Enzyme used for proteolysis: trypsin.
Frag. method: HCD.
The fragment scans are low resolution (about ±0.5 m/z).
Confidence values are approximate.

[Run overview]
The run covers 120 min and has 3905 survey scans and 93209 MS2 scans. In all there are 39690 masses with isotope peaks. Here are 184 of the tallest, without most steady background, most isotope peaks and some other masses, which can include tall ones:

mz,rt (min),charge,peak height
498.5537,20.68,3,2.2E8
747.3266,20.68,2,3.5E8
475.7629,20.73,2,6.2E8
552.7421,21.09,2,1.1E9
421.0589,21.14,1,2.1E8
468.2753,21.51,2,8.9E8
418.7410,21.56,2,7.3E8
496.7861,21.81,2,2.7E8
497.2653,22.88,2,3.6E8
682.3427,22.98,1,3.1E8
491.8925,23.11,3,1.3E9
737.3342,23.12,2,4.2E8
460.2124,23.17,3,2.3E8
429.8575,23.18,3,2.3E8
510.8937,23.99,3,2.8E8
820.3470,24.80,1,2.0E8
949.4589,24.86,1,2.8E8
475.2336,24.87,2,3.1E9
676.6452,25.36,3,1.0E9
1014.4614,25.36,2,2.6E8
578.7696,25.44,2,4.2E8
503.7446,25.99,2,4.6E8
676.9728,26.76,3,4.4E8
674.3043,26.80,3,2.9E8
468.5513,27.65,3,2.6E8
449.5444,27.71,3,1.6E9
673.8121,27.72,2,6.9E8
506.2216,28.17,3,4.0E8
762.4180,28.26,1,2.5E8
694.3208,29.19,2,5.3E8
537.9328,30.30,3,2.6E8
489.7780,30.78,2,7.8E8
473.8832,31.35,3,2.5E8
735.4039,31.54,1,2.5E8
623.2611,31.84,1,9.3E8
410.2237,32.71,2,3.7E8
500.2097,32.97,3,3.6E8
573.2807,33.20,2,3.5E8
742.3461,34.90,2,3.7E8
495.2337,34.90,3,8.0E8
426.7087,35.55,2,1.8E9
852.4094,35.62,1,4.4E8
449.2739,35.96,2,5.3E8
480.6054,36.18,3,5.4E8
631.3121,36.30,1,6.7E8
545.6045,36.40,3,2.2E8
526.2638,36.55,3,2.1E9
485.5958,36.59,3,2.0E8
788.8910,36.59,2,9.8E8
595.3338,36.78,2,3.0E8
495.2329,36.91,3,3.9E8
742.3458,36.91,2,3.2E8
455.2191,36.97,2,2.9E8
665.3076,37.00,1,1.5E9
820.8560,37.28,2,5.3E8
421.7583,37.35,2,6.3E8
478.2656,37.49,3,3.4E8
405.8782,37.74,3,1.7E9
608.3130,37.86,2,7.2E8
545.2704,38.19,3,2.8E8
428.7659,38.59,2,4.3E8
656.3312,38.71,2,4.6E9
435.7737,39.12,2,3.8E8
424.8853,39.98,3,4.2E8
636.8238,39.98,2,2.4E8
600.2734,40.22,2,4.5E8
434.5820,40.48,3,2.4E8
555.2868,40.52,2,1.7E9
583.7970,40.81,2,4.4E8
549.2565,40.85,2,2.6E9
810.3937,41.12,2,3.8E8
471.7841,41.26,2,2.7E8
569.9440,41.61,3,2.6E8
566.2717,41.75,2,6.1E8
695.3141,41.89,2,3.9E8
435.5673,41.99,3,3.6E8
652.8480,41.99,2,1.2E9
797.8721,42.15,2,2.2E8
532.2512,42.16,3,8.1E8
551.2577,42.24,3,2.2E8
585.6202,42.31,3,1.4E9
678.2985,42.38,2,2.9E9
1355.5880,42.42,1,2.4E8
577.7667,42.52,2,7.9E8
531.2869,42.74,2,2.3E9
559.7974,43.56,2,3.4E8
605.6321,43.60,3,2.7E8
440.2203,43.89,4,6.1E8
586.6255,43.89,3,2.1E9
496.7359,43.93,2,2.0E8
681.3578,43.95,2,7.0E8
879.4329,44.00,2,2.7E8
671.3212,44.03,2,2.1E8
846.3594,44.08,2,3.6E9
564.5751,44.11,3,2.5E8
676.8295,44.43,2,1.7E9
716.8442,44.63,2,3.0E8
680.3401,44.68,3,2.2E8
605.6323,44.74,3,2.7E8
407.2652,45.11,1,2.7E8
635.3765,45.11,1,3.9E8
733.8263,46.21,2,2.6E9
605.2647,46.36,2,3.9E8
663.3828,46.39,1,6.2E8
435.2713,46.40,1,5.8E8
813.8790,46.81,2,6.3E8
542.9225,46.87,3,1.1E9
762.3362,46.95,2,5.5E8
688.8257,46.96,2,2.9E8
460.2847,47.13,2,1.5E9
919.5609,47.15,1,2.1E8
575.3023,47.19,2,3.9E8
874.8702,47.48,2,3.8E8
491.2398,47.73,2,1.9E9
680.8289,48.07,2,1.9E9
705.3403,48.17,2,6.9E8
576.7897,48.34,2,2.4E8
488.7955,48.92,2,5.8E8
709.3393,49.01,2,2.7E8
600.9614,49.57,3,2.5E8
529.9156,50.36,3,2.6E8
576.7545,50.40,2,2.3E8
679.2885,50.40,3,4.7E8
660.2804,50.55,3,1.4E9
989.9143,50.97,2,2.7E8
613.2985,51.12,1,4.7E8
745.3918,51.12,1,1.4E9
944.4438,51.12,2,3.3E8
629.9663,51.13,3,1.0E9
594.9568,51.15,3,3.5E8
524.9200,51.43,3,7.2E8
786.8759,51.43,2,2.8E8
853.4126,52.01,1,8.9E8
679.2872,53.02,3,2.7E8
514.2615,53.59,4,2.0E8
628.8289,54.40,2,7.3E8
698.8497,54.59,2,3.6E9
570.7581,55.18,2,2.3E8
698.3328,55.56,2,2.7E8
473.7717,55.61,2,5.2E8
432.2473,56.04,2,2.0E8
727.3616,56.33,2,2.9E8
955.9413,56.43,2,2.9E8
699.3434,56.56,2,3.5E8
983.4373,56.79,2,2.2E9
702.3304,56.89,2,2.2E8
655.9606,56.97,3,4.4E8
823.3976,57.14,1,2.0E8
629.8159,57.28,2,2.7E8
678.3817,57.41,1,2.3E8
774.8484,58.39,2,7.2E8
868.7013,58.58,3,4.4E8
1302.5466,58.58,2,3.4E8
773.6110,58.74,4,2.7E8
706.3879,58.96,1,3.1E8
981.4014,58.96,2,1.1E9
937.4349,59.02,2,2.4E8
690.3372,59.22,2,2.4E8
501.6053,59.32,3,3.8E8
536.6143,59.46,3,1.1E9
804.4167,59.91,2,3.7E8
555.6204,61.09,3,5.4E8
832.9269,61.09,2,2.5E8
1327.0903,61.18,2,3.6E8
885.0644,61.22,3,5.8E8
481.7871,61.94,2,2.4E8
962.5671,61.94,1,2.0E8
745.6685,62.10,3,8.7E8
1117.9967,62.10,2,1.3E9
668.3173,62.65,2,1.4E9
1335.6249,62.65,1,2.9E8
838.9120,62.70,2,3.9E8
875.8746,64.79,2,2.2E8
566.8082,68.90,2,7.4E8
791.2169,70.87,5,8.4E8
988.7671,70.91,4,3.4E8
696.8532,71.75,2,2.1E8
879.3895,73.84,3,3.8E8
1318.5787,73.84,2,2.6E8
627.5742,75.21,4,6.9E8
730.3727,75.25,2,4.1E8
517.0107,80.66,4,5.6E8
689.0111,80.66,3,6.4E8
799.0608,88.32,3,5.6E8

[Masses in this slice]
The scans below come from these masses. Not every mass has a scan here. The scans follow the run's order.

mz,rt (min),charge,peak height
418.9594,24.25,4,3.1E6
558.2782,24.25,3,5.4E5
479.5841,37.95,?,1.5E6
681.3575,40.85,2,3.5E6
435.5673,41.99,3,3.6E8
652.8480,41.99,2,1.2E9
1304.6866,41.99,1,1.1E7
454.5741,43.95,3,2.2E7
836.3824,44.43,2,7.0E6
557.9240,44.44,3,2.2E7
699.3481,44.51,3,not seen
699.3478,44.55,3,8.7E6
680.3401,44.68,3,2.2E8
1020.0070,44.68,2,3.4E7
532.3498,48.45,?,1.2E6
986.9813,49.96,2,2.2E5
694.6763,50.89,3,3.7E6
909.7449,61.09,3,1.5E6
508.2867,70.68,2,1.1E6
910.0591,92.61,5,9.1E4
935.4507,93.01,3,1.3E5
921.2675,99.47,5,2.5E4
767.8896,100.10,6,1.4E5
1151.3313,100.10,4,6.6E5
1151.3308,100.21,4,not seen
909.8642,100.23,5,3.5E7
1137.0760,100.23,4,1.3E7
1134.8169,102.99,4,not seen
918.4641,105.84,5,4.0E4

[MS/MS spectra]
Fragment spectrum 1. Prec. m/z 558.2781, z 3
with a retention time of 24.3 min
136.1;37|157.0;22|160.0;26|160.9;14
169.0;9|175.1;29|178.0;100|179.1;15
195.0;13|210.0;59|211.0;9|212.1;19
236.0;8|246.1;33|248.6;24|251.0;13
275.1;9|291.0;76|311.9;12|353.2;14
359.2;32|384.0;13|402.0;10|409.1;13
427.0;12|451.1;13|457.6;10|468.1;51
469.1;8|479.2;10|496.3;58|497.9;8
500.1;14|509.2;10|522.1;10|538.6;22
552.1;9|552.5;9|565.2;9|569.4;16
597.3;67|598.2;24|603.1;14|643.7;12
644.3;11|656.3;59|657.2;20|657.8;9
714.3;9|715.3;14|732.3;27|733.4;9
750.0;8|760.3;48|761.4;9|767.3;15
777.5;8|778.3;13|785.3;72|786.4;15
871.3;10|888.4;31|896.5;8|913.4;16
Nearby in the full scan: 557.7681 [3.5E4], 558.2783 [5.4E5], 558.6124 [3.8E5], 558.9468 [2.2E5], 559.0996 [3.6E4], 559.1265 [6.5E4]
Leading candidate: RPVDEYKEC(+57.02)HLAR
Certainty: secure
Lower-ranked matches: none found
Matched peaks:
y1: 175.1
y2: 246.1
y3: 359.2
y4: 496.3
y4²⁺: 248.6
y5: 656.3
y6: 785.3
y7: 913.4
y8²⁺: 538.6
b3: 353.2
b4: 468.1
b5: 597.3
b6: 760.3
b7: 888.4
b8²⁺: 509.2
b10²⁺: 657.8
b11²⁺: 714.3
y1-H2O: 157.0
b12²⁺ or y12-H2O²⁺: 750.0
p-H2O³⁺: 552.5
Imm-Y: 136.1
b4+i: 469.1
b5+i: 598.2
y5+i: 657.2
b6+i: 761.4
y6+i: 786.4

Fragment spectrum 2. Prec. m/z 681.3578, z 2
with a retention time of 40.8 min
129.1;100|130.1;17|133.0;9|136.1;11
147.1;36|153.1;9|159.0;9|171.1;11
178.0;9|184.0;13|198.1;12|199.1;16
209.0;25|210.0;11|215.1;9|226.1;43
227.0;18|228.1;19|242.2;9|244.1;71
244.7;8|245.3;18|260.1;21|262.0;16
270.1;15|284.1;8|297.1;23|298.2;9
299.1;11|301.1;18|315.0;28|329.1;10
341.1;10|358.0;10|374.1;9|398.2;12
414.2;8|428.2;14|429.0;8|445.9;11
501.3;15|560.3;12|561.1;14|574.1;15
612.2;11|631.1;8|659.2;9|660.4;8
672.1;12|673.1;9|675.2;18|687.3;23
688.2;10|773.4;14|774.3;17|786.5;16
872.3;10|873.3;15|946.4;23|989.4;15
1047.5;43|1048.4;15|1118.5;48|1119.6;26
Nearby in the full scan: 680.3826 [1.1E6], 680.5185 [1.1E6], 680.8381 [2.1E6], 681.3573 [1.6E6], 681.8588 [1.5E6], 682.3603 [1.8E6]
Leading candidate: DKATC(+57.02)VE(+57.02)QILK
Certainty: probable
Lower-ranked matches: none found
Matched peaks:
y1: 147.1
y2: 260.1
y4: 501.3
y5: 687.3
y6: 786.5
y7: 946.4
y8: 1047.5
y9: 1118.5
b2: 244.1
b3: 315.0
b6: 675.2
b8: 989.4
y1-H2O: 129.1
b2-H2O: 226.1
b3-H2O: 297.1
b4-H2O: 398.2
y5+i: 688.2
y8+i: 1048.4
y9+i: 1119.6

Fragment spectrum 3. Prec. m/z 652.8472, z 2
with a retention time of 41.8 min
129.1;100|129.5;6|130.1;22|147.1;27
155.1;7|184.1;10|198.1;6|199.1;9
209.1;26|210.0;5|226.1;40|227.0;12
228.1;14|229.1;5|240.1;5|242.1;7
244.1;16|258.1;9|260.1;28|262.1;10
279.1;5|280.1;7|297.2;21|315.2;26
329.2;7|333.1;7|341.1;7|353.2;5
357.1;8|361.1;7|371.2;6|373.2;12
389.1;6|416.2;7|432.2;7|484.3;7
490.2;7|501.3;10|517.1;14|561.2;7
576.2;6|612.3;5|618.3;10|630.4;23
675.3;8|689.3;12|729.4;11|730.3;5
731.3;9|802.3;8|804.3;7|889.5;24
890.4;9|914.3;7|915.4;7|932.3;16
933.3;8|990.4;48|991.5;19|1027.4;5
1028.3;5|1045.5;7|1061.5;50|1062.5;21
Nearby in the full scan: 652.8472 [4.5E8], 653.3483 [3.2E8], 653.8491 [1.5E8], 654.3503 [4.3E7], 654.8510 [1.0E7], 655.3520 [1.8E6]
Relative to scan 2, the neutral mass is about 57.02 Da lighter. Shared peaks include that scan's b2, b3, b6, y1, y2 and y4. Shifted by that mass: that scan's b8 to 932.3, y5 to 630.4, y6 to 729.4, y7 to 889.5, y8 to 990.4.
Leading candidate: DKATC(+57.02)VEQILK
Certainty: secure
Lower-ranked matches: none found
Matched peaks:
y1: 147.1
y2: 260.1
y3: 373.2
y4: 501.3
y5: 630.4
y6: 729.4
y7: 889.5
y8: 990.4
y9: 1061.5
b2: 244.1
b3: 315.2
b4: 416.2
b5: 576.2
b6: 675.3
b7: 804.3
b8: 932.3
b9: 1045.5
y1-H2O: 129.1
y2-H2O: 242.1
y4-NH3: 484.3
y5-H2O: 612.3
b2-H2O: 226.1
b3-H2O: 297.2
b8-H2O: 914.3
b9-H2O: 1027.4
y6+i: 730.3
y7+i: 890.4
b8+i: 933.3
y8+i: 991.5
y9+i: 1062.5

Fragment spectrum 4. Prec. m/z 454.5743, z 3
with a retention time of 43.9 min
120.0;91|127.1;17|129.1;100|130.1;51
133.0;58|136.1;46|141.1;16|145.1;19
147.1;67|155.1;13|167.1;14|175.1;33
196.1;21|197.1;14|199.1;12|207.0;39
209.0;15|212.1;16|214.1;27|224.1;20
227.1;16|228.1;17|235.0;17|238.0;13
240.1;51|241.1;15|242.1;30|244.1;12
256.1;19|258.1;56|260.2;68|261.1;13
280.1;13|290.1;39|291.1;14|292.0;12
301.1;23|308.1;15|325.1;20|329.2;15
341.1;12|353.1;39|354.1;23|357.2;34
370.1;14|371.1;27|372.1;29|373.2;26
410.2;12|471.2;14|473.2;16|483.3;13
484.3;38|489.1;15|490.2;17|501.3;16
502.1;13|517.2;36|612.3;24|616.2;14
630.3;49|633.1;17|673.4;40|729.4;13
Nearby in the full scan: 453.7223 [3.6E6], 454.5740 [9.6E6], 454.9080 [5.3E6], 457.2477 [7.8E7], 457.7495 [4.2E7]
Leading candidate: (+57.02)-DKATC(+57.02)VEQILK
Certainty: outside chance
Lower-ranked matches: D(+57.02)KATC(+57.02)VEQILK, outside chance; DK(+57.02)ATC(+57.02)VEQILK, outside chance
Matched peaks, assuming the first:
y1: 147.1
y2: 260.2
y3: 373.2
y4: 501.3
y5: 630.3
y6: 729.4
b2: 301.1
b3: 372.1
b4: 473.2
b5: 633.1
y1-H2O: 129.1
y4-H2O: 483.3
a1: 145.1

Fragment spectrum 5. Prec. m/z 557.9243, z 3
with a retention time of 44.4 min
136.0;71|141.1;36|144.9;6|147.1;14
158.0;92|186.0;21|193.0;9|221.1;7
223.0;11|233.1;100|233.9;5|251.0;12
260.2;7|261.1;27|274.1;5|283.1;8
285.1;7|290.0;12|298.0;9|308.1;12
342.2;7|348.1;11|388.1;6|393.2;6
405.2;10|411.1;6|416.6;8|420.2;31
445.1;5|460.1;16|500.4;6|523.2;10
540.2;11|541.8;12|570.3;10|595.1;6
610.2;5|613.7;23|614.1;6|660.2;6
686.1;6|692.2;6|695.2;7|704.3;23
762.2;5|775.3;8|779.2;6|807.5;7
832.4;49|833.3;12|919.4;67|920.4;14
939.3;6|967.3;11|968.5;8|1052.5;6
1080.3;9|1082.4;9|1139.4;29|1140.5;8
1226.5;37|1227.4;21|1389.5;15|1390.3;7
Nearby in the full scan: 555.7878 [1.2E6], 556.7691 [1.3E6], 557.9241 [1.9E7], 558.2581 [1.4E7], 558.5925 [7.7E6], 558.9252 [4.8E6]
Leading candidate: NAPYSGYSGAFHC(+57.02)LK
Certainty: secure
Lower-ranked matches: none found
Matched peaks:
y1: 147.1
y2: 260.2
y3: 420.2
y5: 704.3
y6: 775.3
y6²⁺: 388.1
y7: 832.4
y7²⁺: 416.6
y8: 919.4
y8²⁺: 460.1
y9: 1082.4
y9²⁺: 541.8
y10: 1139.4
y10²⁺: 570.3
y11: 1226.5
y11²⁺: 613.7
y12: 1389.5
y12²⁺: 695.2
y14²⁺: 779.2
b2: 186.0
b3: 283.1
b10: 968.5
y4-NH3: 540.2
a2: 158.0
Imm-Y: 136.0
y7+i: 833.3
y8+i: 920.4
y10+i: 1140.5
y11+i: 1227.4
y12+i: 1390.3

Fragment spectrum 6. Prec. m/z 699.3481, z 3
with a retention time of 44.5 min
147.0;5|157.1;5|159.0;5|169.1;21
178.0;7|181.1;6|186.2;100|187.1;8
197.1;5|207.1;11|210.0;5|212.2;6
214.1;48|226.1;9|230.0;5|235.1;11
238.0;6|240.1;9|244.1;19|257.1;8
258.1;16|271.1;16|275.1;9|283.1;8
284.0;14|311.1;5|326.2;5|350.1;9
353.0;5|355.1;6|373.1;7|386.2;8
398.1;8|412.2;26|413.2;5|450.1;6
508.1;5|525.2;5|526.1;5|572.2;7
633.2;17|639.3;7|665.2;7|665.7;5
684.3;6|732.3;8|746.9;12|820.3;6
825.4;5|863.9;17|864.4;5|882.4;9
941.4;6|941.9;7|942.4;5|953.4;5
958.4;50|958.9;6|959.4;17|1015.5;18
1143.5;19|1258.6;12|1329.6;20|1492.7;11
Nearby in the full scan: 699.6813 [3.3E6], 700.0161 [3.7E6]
Leading candidate: NVGVSFYADKPE(+57.02)VTQEQK
Certainty: uncertain
Lower-ranked matches: NVGVSFYADK(+57.02)PEVTQEQK, outside chance
Matched peaks, assuming the first:
y1: 147.0
y2: 275.1
y5: 633.2
y6: 732.3
y8: 1015.5
y8²⁺: 508.1
y9: 1143.5
y9²⁺: 572.2
y10: 1258.6
y11: 1329.6
y11²⁺: 665.2
y12: 1492.7
y12²⁺: 746.9
y14²⁺: 863.9
y16²⁺: 941.9
b2: 214.1
b3: 271.1
b9: 953.4
y2-H2O: 257.1
y2-NH3: 258.1
y3-H2O: 386.2
b2-NH3: 197.1
b4-NH3: 353.0
a2: 186.2

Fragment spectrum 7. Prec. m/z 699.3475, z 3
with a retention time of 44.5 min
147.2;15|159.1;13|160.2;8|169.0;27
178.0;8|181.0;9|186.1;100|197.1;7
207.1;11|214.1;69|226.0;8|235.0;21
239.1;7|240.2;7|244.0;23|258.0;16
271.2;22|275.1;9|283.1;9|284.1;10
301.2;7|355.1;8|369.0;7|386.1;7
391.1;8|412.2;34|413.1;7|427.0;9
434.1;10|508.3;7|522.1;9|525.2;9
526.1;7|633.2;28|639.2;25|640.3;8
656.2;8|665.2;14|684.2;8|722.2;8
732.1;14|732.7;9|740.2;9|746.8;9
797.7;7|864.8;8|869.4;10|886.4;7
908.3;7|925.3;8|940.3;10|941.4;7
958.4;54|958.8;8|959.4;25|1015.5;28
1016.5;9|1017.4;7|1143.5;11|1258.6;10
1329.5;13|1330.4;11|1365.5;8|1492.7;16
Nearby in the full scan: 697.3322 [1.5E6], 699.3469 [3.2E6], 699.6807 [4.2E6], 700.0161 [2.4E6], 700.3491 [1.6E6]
Leading candidate: NVGVSFYADK(+57.02)PEVTQEQK
Certainty: outside chance
Lower-ranked matches: NVGVSFYAD(+57.02)KPEVTQEQK, outside chance; NVGVSFYADKPE(+57.02)VTQEQK, outside chance
Matched peaks, assuming the first:
y1: 147.2
y2: 275.1
y5: 633.2
y8: 958.4
y9: 1143.5
y10: 1258.6
y11: 1329.5
y11²⁺: 665.2
y12: 1492.7
y12²⁺: 746.8
b2: 214.1
b3: 271.2
y2-NH3: 258.0
y3-H2O: 386.1
y8-H2O: 940.3
b2-NH3: 197.1
a2: 186.1
y6 or b13²⁺: 732.1
y11+i: 1330.4

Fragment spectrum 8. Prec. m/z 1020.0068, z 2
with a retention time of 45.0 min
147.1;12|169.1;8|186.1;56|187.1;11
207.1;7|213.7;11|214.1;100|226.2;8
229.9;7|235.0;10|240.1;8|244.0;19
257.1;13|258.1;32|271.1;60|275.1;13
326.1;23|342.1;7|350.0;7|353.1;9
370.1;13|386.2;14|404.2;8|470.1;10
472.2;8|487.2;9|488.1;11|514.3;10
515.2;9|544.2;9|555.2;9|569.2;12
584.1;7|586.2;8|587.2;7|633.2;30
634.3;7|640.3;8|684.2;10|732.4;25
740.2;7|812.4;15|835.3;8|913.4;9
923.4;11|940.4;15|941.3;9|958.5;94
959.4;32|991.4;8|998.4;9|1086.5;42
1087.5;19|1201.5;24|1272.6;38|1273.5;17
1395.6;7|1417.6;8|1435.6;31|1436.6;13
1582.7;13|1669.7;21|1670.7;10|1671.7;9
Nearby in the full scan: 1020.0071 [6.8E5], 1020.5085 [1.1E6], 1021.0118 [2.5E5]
Leading candidate: NVGVSFYADKPEVTQEQK
Certainty: secure
Lower-ranked matches: none found
Matched peaks:
y1: 147.1
y2: 275.1
y3: 404.2
y5: 633.2
y6: 732.4
y8: 958.5
y9: 1086.5
y10: 1201.5
y11: 1272.6
y12: 1435.6
y13: 1582.7
y14: 1669.7
y14²⁺: 835.3
y16²⁺: 913.4
b2: 214.1
b3: 271.1
b4: 370.1
y2-H2O: 257.1
y3-H2O: 386.2
y4-H2O: 514.3
y8-H2O: 940.4
y12-H2O: 1417.6
b4-NH3: 353.1
b6-H2O: 586.2
a2: 186.1
a4: 342.1
y5+i: 634.3
y8-H2O+i: 941.3
y8+i: 959.4
y9+i: 1087.5
y11+i: 1273.5
y12+i: 1436.6
y14+i: 1670.7

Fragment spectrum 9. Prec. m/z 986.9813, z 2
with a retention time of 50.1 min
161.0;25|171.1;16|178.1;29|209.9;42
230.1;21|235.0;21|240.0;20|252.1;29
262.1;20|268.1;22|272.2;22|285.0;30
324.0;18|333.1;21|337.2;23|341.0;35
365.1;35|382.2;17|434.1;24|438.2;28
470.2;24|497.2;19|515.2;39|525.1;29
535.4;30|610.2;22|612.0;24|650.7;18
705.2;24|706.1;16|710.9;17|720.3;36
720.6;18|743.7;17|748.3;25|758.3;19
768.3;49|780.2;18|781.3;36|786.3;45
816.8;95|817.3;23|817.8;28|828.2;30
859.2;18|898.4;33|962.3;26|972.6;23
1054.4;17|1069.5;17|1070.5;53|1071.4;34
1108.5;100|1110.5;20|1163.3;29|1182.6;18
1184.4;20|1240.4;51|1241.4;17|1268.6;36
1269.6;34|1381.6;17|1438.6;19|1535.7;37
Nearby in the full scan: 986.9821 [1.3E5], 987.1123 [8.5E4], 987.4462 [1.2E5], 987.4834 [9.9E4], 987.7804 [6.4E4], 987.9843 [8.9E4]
Leading candidate: (-17.03)-QQTPPGLC(+57.02)PLAGNSVHADK
Certainty: secure
Lower-ranked matches: none found
Matched peaks:
y2: 262.1
y3: 333.1
y4: 470.2
y9: 898.4
y11: 1108.5
y12: 1268.6
y13: 1381.6
y14: 1438.6
y14²⁺: 720.3
y15: 1535.7
y15²⁺: 768.3
y16²⁺: 816.8
b2: 240.0
b3: 341.0
b4: 438.2
b5: 535.4
b7: 705.2
b9: 962.3
y10-H2O²⁺: 497.2
y14-H2O²⁺: 710.9
b3-NH3: 324.0
y12+i: 1269.6

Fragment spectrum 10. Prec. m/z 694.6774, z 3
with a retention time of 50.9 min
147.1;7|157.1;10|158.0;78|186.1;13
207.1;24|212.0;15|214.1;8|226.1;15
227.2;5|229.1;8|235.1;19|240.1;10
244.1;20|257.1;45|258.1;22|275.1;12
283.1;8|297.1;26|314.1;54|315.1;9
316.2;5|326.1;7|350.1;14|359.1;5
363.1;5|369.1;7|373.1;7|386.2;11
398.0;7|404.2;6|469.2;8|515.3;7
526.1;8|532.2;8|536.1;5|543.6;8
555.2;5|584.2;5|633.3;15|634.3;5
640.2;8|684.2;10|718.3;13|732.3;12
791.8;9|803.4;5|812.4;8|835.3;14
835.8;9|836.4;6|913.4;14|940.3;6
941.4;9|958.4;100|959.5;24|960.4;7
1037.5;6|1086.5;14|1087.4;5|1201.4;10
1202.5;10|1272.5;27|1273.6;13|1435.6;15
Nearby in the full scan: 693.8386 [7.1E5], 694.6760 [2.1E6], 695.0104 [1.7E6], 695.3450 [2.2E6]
Against scan 8, the neutral mass is about 43.01 Da heavier. The peaks in common include scan 8's y6, y8, y9, y10, y11, y12, y14²⁺ and y16²⁺. Moved by the same mass: scan 8's b2 to 257.1, b3 to 314.1.
Leading candidate: (+43.01)-NVGVSFYADKPEVTQEQK
Certainty: probable
Lower-ranked matches: none found
Matched peaks:
y1: 147.1
y2: 275.1
y3: 404.2
y4: 532.2
y5: 633.3
y6: 732.3
y8: 958.4
y9: 1086.5
y9²⁺: 543.6
y10: 1201.4
y11: 1272.5
y12: 1435.6
y12²⁺: 718.3
y13²⁺: 791.8
y14²⁺: 835.3
y16²⁺: 913.4
b1: 158.0
b2: 257.1
b3: 314.1
b4²⁺: 207.1
y3-H2O: 386.2
y4-NH3: 515.3
y8-H2O: 940.3
y8-NH3: 941.4
b2-NH3: 240.1
b3-NH3: 297.1
a2: 229.1
y5+i: 634.3
y8+i: 959.5
y9+i: 1087.4
y11+i: 1273.6

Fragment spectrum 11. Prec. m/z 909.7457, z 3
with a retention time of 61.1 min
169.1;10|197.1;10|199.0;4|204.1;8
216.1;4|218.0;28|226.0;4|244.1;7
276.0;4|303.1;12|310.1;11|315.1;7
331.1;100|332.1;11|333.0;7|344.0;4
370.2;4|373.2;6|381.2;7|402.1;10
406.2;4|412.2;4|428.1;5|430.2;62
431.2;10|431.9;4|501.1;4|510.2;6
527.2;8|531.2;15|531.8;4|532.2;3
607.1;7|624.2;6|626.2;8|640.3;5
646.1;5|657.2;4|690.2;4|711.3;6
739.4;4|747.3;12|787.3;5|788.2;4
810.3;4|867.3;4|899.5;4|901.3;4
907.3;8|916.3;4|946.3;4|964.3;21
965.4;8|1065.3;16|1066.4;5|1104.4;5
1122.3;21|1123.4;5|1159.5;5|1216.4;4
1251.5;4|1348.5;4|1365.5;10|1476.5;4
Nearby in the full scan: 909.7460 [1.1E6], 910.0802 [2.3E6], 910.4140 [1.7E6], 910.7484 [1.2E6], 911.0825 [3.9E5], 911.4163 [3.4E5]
Leading candidate: C(+57.02)GLVPVLAEN(+0.98)YETEGTDC(+57.02)KDTPEK selected as M+1
Certainty: probable
Lower-ranked matches: none found
Matched peaks:
y2: 276.0
y3: 373.2
y11²⁺: 640.3
b2: 218.0
b3: 331.1
b4: 430.2
b5: 527.2
b6: 626.2
b7: 739.4
b8: 810.3
b4-H2O: 412.2
b17-H2O²⁺: 916.3
a3: 303.1
a4: 402.1
b4+i: 431.2

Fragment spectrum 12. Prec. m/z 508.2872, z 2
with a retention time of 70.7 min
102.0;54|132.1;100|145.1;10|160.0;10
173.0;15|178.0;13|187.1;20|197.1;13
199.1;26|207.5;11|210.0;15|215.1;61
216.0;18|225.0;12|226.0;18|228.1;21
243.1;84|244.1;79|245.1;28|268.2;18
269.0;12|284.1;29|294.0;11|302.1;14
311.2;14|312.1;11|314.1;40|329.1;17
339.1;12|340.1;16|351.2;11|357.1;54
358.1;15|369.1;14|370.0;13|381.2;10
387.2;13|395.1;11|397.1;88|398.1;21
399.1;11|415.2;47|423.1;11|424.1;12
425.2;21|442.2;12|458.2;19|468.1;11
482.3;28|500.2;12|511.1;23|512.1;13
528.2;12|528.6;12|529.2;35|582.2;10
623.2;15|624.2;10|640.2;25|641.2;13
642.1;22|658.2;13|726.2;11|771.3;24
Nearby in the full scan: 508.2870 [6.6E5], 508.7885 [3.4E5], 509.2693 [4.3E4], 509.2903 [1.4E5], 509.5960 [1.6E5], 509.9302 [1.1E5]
Leading candidate: LEATINELI
Certainty: probable
Lower-ranked matches: none found
Matched peaks:
y1: 132.1
y2: 245.1
b2: 243.1
b3: 314.1
b4: 415.2
b5: 528.2
b7: 771.3
b2-H2O: 225.0
b4-H2O: 397.1
a2: 215.1
b4-H2O+i: 398.1

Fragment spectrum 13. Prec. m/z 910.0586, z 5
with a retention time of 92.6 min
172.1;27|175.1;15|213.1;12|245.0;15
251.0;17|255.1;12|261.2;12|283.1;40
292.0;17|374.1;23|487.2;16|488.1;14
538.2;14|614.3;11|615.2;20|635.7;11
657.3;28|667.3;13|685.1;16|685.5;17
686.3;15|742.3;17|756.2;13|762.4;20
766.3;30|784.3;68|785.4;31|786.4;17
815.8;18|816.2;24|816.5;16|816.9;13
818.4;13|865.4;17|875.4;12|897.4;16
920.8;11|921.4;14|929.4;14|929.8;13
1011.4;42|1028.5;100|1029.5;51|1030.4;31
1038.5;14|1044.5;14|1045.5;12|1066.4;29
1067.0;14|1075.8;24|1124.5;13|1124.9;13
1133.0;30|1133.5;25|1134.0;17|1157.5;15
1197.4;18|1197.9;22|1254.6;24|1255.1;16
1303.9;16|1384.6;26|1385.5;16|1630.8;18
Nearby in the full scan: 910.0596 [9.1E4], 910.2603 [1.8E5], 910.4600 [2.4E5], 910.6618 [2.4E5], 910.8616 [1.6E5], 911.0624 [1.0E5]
Leading candidate: LHTDAFVPGQPFELQFLVLENEYQ(+0.98)VFVNNKPIC(+57.02)QFAHR
Certainty: uncertain
Lower-ranked matches: LHTDAFVPGQPFELQFLVLEN(+0.98)EYQVFVNNKPIC(+57.02)QFAHR, outside chance
Matched peaks, assuming the first:
y1: 175.1
y6: 818.4
y8: 1028.5
y11: 1384.6
y13: 1630.8
y14²⁺: 865.4
y19²⁺: 1197.4
y21²⁺: 1303.9
b2: 251.0
b5: 538.2
b6: 685.1
b7: 784.3
b10: 1066.4
b6-H2O: 667.3
b7-H2O: 766.3
a6: 657.3
a10: 1038.5
y16²⁺ or y8-NH3: 1011.4
y31³⁺ or b22-NH3²⁺: 1255.1
b7+i: 785.4
y8+i: 1029.5
y11+i: 1385.5

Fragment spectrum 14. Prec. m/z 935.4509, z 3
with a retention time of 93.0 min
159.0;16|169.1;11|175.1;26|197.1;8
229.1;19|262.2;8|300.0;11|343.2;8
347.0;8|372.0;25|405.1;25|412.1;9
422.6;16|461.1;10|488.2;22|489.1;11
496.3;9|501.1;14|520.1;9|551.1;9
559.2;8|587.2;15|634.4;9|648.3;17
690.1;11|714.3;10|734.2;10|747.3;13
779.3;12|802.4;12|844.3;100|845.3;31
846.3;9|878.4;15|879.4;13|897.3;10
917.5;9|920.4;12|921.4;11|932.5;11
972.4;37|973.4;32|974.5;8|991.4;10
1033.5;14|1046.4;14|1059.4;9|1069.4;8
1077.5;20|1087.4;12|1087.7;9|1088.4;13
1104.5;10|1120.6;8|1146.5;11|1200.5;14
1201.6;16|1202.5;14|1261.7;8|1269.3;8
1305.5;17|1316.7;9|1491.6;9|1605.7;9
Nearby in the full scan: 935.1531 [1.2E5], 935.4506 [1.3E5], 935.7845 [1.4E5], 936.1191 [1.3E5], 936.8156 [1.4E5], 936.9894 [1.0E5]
Leading candidate: C(+39.99)EVEAPGPVHVFWLLDGAPVQDTER
Certainty: favoured
Lower-ranked matches: none found
Matched peaks:
y1: 175.1
y3: 405.1
y4: 520.1
y5: 648.3
y6: 747.3
y7: 844.3
y7²⁺: 422.6
y9: 972.4
y10: 1087.4
y11: 1200.5
y17²⁺: 991.4
b3: 372.0
b4: 501.1
b12: 1305.5
b13: 1491.6
y8-H2O: 897.3
y10-H2O: 1069.4
b10 or y19-H2O²⁺: 1059.4
Imm-W: 159.0
y7+i: 845.3

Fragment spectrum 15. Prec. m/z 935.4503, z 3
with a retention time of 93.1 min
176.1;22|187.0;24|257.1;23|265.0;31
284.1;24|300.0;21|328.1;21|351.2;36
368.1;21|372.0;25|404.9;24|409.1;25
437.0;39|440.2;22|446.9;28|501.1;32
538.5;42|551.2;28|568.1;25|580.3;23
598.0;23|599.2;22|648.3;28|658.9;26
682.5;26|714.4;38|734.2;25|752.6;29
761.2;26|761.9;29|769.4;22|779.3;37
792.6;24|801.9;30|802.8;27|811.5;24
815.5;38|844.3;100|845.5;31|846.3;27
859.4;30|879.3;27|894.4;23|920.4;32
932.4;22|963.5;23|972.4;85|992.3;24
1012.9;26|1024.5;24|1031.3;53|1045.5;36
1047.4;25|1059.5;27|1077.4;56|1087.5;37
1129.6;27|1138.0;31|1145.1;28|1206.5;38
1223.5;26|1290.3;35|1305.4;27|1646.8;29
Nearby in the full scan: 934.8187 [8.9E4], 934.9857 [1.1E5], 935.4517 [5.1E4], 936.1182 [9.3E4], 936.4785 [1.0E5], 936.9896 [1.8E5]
Leading candidate: C(+39.99)EVEAPGPVHVFWLLDGAPVQDTER
Certainty: uncertain
Lower-ranked matches: none found
Matched peaks:
y5: 648.3
y7: 844.3
y9: 972.4
y10: 1087.5
y14: 1646.8
b3: 372.0
b4: 501.1
b10: 1059.5
b11²⁺: 580.3
b12: 1305.4
b15²⁺: 859.4
a9: 894.4
y7+i: 845.5

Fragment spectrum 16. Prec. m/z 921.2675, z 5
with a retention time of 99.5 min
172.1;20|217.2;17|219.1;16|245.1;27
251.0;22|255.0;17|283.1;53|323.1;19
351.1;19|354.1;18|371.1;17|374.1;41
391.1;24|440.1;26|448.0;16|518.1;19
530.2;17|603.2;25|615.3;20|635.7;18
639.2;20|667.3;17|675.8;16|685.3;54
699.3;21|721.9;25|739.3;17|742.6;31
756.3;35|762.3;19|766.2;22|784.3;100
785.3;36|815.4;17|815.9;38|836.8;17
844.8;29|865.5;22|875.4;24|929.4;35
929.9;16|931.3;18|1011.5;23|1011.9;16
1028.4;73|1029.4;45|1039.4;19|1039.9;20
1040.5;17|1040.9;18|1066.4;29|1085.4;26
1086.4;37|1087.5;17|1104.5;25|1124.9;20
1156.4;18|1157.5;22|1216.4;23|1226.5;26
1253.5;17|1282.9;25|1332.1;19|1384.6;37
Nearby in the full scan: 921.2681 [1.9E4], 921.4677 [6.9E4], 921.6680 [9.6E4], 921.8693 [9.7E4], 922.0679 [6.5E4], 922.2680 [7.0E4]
Leading candidate: LHTDAFVPGQPFE(+57.02)LQFLVLENEYQVFVNNKPIC(+57.02)QFAHR
Certainty: outside chance
Lower-ranked matches: LHTDAFVPGQPFELQFLVLENE(+57.02)YQVFVNNKPIC(+57.02)QFAHR, outside chance; LHTDAFVPGQPFELQFLVLE(+57.02)NEYQVFVNNKPIC(+57.02)QFAHR, outside chance
Matched peaks, assuming the first:
y4: 530.2
y7: 931.3
y8: 1028.4
y9: 1156.4
y10²⁺: 635.7
y11: 1384.6
y12²⁺: 742.6
y13²⁺: 815.9
y14²⁺: 865.5
y15²⁺: 929.4
b2: 251.0
b6: 685.3
b7: 784.3
b10: 1066.4
b6-H2O: 667.3
a7: 756.3
y20²⁺ or y10-NH3: 1253.5
b7+i: 785.3
y8+i: 1029.4

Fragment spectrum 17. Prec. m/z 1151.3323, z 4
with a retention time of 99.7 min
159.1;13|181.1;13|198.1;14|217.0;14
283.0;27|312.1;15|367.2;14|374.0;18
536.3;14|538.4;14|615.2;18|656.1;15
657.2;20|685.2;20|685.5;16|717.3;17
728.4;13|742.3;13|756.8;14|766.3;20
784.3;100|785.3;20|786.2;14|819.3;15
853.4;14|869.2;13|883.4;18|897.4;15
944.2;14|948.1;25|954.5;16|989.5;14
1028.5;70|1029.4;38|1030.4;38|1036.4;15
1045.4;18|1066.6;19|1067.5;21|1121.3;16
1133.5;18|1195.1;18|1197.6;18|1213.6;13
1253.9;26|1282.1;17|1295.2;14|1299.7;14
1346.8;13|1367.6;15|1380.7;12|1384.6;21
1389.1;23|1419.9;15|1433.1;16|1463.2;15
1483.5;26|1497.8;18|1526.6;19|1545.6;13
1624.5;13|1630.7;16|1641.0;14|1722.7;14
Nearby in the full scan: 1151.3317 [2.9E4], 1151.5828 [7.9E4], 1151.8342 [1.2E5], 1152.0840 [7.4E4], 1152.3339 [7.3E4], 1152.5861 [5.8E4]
Leading candidate: LHTDAFVPGQPFE(+57.02)LQFLVLENEYQVFVNNKPIC(+57.02)QFAHR
Certainty: outside chance
Lower-ranked matches: LHTDAFVPGQPFELQFLVLENE(+57.02)YQVFVNNKPIC(+57.02)QFAHR, outside chance; LHTDAFVPGQPFELQFLVLE(+57.02)NEYQVFVNNKPIC(+57.02)QFAHR, outside chance
Matched peaks, assuming the first:
y2: 312.1
y8: 1028.5
y11: 1384.6
y12: 1483.5
y12²⁺: 742.3
y13: 1630.7
y20²⁺: 1253.9
y23²⁺: 1433.1
y25³⁺: 1036.4
b6: 685.2
b7: 784.3
b10: 1066.6
y11-NH3: 1367.6
y25-H2O³⁺: 1030.4
b7-H2O: 766.3
a8: 853.4
y21³⁺ or b15²⁺: 869.2
b7+i: 785.3
y8+i: 1029.4

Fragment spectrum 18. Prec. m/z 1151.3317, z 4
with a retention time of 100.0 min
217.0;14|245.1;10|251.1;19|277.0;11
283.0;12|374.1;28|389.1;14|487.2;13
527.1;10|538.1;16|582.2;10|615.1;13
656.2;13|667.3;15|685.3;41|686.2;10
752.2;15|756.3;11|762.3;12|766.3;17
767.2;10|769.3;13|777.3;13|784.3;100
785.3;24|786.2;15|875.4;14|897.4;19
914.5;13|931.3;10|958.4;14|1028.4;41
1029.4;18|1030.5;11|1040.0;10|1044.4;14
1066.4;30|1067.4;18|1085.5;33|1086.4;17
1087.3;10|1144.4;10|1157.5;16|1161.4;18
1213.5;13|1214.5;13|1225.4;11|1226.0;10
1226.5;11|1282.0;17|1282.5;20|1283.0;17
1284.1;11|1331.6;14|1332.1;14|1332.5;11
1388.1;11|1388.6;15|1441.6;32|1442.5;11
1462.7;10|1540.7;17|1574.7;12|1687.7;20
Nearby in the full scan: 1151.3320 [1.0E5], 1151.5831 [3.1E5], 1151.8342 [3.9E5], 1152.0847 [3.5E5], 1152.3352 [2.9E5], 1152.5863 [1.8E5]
Leading candidate: LHTDAFVPGQPFELQFLVLENEYQVFVNNKPIC(+57.02)QFAH(+57.02)R
Certainty: uncertain
Lower-ranked matches: LHTDAFVPGQPFELQFLVLENEYQVFVNNK(+57.02)PIC(+57.02)QFAHR, outside chance
Matched peaks, assuming the first:
y6: 875.4
y8: 1085.5
y9: 1213.5
y11: 1441.6
y12: 1540.7
y13: 1687.7
y19²⁺: 1225.4
y20²⁺: 1282.0
y21²⁺: 1332.1
y22²⁺: 1388.1
b2: 251.1
b5: 538.1
b6: 685.3
b7: 784.3
b10: 1066.4
b11²⁺: 582.2
b16²⁺: 914.5
b6-H2O: 667.3
b7-H2O: 766.3
b6+i: 686.2
b7-H2O+i: 767.2
b7+i: 785.3
y8+i: 1086.4
y11+i: 1442.5

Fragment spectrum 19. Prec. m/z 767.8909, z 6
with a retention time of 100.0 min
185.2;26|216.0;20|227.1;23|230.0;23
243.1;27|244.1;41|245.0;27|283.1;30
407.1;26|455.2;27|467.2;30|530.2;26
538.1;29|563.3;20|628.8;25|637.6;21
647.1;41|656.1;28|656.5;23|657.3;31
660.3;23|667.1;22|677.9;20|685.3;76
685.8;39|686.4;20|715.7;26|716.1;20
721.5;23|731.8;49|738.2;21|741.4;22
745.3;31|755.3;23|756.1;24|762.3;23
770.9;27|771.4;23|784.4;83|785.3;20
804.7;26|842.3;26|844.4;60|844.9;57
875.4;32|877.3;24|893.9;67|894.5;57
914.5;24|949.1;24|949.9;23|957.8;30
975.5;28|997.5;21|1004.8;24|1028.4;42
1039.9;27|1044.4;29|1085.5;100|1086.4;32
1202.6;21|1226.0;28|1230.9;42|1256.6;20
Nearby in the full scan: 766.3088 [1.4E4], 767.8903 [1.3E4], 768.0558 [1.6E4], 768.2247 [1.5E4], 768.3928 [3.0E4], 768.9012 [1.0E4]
Leading candidate: LHTDAFVPGQPFELQFLVLENEYQVFVNNKPIC(+57.02)QFAH(+57.02)R
Certainty: outside chance
Lower-ranked matches: none found
Matched peaks:
y2²⁺: 185.2
y6: 875.4
y8: 1085.5
y11²⁺: 721.5
y12²⁺: 770.9
y13²⁺: 844.4
y14²⁺: 893.9
y19²⁺: 1226.0
b4: 467.2
b5: 538.1
b6: 685.3
b7: 784.4
b16²⁺: 914.5
a6: 657.3
b7+i: 785.3
y8+i: 1086.4

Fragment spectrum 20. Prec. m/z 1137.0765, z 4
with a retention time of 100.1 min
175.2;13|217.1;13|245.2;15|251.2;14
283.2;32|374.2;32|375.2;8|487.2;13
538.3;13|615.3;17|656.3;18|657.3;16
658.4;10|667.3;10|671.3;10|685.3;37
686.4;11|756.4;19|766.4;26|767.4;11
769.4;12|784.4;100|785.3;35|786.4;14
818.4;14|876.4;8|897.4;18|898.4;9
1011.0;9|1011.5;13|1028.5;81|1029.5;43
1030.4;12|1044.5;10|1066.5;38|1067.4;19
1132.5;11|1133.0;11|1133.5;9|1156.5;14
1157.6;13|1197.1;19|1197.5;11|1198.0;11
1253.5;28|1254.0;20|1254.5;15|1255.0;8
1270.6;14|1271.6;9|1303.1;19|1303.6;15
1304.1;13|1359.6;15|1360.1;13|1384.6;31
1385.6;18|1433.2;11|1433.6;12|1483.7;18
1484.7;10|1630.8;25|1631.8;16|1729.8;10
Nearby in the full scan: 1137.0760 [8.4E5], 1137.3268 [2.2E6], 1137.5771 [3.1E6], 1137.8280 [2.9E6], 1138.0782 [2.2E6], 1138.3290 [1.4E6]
Leading candidate: LHTDAFVPGQPFELQFLVLENEYQVFVNNKPIC(+57.02)QFAHR
Certainty: secure
Lower-ranked matches: none found
Matched peaks:
y1: 175.2
y5: 658.4
y6: 818.4
y8: 1028.5
y9: 1156.5
y10: 1270.6
y11: 1384.6
y12: 1483.7
y13: 1630.8
y14: 1729.8
y16²⁺: 1011.0
y19²⁺: 1197.1
y21²⁺: 1303.1
y22²⁺: 1359.6
y23²⁺: 1433.6
b2: 251.2
b5: 538.3
b6: 685.3
b7: 784.4
b10: 1066.5
b12²⁺: 656.3
b6-H2O: 667.3
b7-H2O: 766.4
y20²⁺ or y10-NH3: 1253.5
b6+i: 686.4
b7-H2O+i: 767.4
b7+i: 785.3
y8+i: 1029.5
b10+i: 1067.4
y10+i: 1271.6
y11+i: 1385.6
y12+i: 1484.7
y13+i: 1631.8

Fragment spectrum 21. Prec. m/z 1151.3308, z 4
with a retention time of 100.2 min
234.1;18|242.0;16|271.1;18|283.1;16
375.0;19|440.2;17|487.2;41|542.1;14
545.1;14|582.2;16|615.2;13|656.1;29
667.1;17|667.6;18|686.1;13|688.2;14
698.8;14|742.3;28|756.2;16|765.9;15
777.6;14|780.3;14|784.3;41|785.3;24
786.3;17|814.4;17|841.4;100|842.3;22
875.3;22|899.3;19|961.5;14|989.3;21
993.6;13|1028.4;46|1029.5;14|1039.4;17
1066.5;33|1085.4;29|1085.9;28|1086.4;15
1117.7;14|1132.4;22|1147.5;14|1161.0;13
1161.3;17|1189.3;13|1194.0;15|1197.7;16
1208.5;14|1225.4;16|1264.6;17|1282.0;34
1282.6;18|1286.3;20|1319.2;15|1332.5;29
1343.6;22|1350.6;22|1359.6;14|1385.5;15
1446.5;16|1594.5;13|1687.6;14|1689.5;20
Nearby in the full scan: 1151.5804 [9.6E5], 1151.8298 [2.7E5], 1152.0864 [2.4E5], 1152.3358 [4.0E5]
Leading candidate: LHTDAFVPGQPFELQFLVLENEYQVFVNNKPIC(+57.02)QFAH(+57.02)R
Certainty: outside chance
Lower-ranked matches: none found
Matched peaks:
y3: 440.2
y6: 875.3
y8: 1085.4
y13: 1687.6
y16²⁺: 1039.4
y18²⁺: 1161.0
y19²⁺: 1225.4
y20²⁺: 1282.0
b7: 784.3
b10: 1066.5
b11²⁺: 582.2
b12²⁺: 656.1
b15²⁺: 841.4
b7+i: 785.3

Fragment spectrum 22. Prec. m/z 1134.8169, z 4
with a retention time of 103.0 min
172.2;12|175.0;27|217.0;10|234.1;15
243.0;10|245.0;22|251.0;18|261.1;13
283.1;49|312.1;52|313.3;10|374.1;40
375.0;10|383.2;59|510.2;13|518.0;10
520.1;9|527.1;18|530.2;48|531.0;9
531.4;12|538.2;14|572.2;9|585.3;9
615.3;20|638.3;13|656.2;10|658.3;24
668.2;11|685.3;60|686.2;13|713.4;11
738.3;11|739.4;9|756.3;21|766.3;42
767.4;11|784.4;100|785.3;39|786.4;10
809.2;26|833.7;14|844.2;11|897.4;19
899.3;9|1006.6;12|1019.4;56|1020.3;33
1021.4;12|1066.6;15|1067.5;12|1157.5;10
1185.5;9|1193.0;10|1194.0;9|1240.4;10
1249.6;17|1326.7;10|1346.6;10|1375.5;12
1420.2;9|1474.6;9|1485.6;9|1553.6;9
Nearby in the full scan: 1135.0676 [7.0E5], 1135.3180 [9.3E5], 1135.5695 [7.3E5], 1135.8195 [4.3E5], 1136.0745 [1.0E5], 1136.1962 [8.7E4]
Compared with scan 20, this peptide measures about 9.04 Da lighter. Recurring here: that scan's b2, b5, b6, b7, b10, y1 and y5. Moved by the same mass, divided by the ion's charge: scan 20's y6 to 809.2, y8 to 1019.4, y11 to 1375.5, y12 to 1474.6, y16²⁺ to 1006.6.
Leading candidate: LHTDAFVPGQPFELQFLVLENEYQVFVNNKPIC(+47.98)QFAHR
Certainty: probable
Lower-ranked matches: none found
Matched peaks:
y1: 175.0
y2: 312.1
y3: 383.2
y4: 530.2
y5: 658.3
y6: 809.2
y8: 1019.4
y11: 1375.5
y12: 1474.6
y16²⁺: 1006.6
y19²⁺: 1193.0
y20²⁺: 1249.6
b2: 251.0
b4²⁺: 234.1
b5: 538.2
b6: 685.3
b7: 784.4
b10: 1066.6
b5-H2O: 520.1
b7-H2O: 766.3
a7: 756.3
a5 or y8²⁺: 510.2
y4+i: 531.0
b6+i: 686.2
b7-H2O+i: 767.4
b7+i: 785.3
y8+i: 1020.3
b10+i: 1067.5

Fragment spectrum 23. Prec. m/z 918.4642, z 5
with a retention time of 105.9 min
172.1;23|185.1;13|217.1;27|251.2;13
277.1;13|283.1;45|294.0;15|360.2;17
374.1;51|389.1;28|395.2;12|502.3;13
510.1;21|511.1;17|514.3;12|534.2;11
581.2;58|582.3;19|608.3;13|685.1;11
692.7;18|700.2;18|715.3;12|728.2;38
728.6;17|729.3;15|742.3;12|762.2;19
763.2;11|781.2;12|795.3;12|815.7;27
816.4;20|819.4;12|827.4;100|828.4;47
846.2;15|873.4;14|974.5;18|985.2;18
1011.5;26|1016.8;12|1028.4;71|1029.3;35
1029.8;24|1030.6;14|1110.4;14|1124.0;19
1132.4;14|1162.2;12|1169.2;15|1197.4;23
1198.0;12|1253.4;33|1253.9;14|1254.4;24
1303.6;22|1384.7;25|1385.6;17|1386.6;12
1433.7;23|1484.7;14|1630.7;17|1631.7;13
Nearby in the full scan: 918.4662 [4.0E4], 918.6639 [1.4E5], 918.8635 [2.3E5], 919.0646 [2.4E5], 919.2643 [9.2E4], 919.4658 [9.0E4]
Leading candidate: (+43.01)-LHTDAFVPGQPFELQFLVLENEYQVFVNNKPIC(+57.02)QFAHR
Certainty: uncertain
Lower-ranked matches: none found
Matched peaks:
y8: 1028.4
y11: 1384.7
y13: 1630.7
y20²⁺: 1253.4
y21²⁺: 1303.6
y23²⁺: 1433.7
b3: 395.2
b4: 510.1
b5: 581.2
b6: 728.2
b7: 827.4
b2 or y2-H2O: 294.0
y12²⁺ or b13²⁺: 742.3
y8-NH3 or y16²⁺: 1011.5
y19²⁺ or y29-H2O³⁺: 1197.4
b5+i: 582.3
b7+i: 828.4
y8+i: 1029.3
y11+i: 1385.6
y13+i: 1631.7

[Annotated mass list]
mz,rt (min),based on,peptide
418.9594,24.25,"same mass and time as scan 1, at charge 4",RPVDEYKEC(+57.02)HLAR
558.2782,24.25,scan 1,RPVDEYKEC(+57.02)HLAR
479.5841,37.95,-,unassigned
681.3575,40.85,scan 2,DKATC(+57.02)VE(+57.02)QILK
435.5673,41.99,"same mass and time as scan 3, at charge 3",DKATC(+57.02)VEQILK
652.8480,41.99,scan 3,DKATC(+57.02)VEQILK
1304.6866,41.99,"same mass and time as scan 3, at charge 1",DKATC(+57.02)VEQILK
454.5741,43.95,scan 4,(+57.02)-DKATC(+57.02)VEQILK (only a guess)
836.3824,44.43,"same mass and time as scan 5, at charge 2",NAPYSGYSGAFHC(+57.02)LK
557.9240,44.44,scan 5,NAPYSGYSGAFHC(+57.02)LK
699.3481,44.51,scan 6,NVGVSFYADKPE(+57.02)VTQEQK (only a guess)
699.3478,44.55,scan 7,NVGVSFYADK(+57.02)PEVTQEQK (only a guess)
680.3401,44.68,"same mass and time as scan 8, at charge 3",NVGVSFYADKPEVTQEQK
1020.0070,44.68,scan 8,NVGVSFYADKPEVTQEQK
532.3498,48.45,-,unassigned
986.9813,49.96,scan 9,(-17.03)-QQTPPGLC(+57.02)PLAGNSVHADK
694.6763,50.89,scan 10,(+43.01)-NVGVSFYADKPEVTQEQK
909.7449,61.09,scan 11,C(+57.02)GLVPVLAEN(+0.98)YETEGTDC(+57.02)KDTPEK selected as M+1
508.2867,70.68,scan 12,LEATINELI
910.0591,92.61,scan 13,LHTDAFVPGQPFELQFLVLENEYQ(+0.98)VFVNNKPIC(+57.02)QFAHR (site uncertain)
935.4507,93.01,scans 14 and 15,C(+39.99)EVEAPGPVHVFWLLDGAPVQDTER (uncertain)
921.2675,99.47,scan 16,LHTDAFVPGQPFE(+57.02)LQFLVLENEYQVFVNNKPIC(+57.02)QFAHR (only a guess)
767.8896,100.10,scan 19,LHTDAFVPGQPFELQFLVLENEYQVFVNNKPIC(+57.02)QFAH(+57.02)R (only a guess)
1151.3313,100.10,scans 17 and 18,LHTDAFVPGQPFELQFLVLENEYQVFVNNKPIC(+57.02)QFAH(+57.02)R (uncertain)
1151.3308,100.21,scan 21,LHTDAFVPGQPFELQFLVLENEYQVFVNNKPIC(+57.02)QFAH(+57.02)R (only a guess)
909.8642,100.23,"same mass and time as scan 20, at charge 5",LHTDAFVPGQPFELQFLVLENEYQVFVNNKPIC(+57.02)QFAHR
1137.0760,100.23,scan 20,LHTDAFVPGQPFELQFLVLENEYQVFVNNKPIC(+57.02)QFAHR
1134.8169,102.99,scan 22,LHTDAFVPGQPFELQFLVLENEYQVFVNNKPIC(+47.98)QFAHR
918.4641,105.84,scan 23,(+43.01)-LHTDAFVPGQPFELQFLVLENEYQVFVNNKPIC(+57.02)QFAHR (only a guess)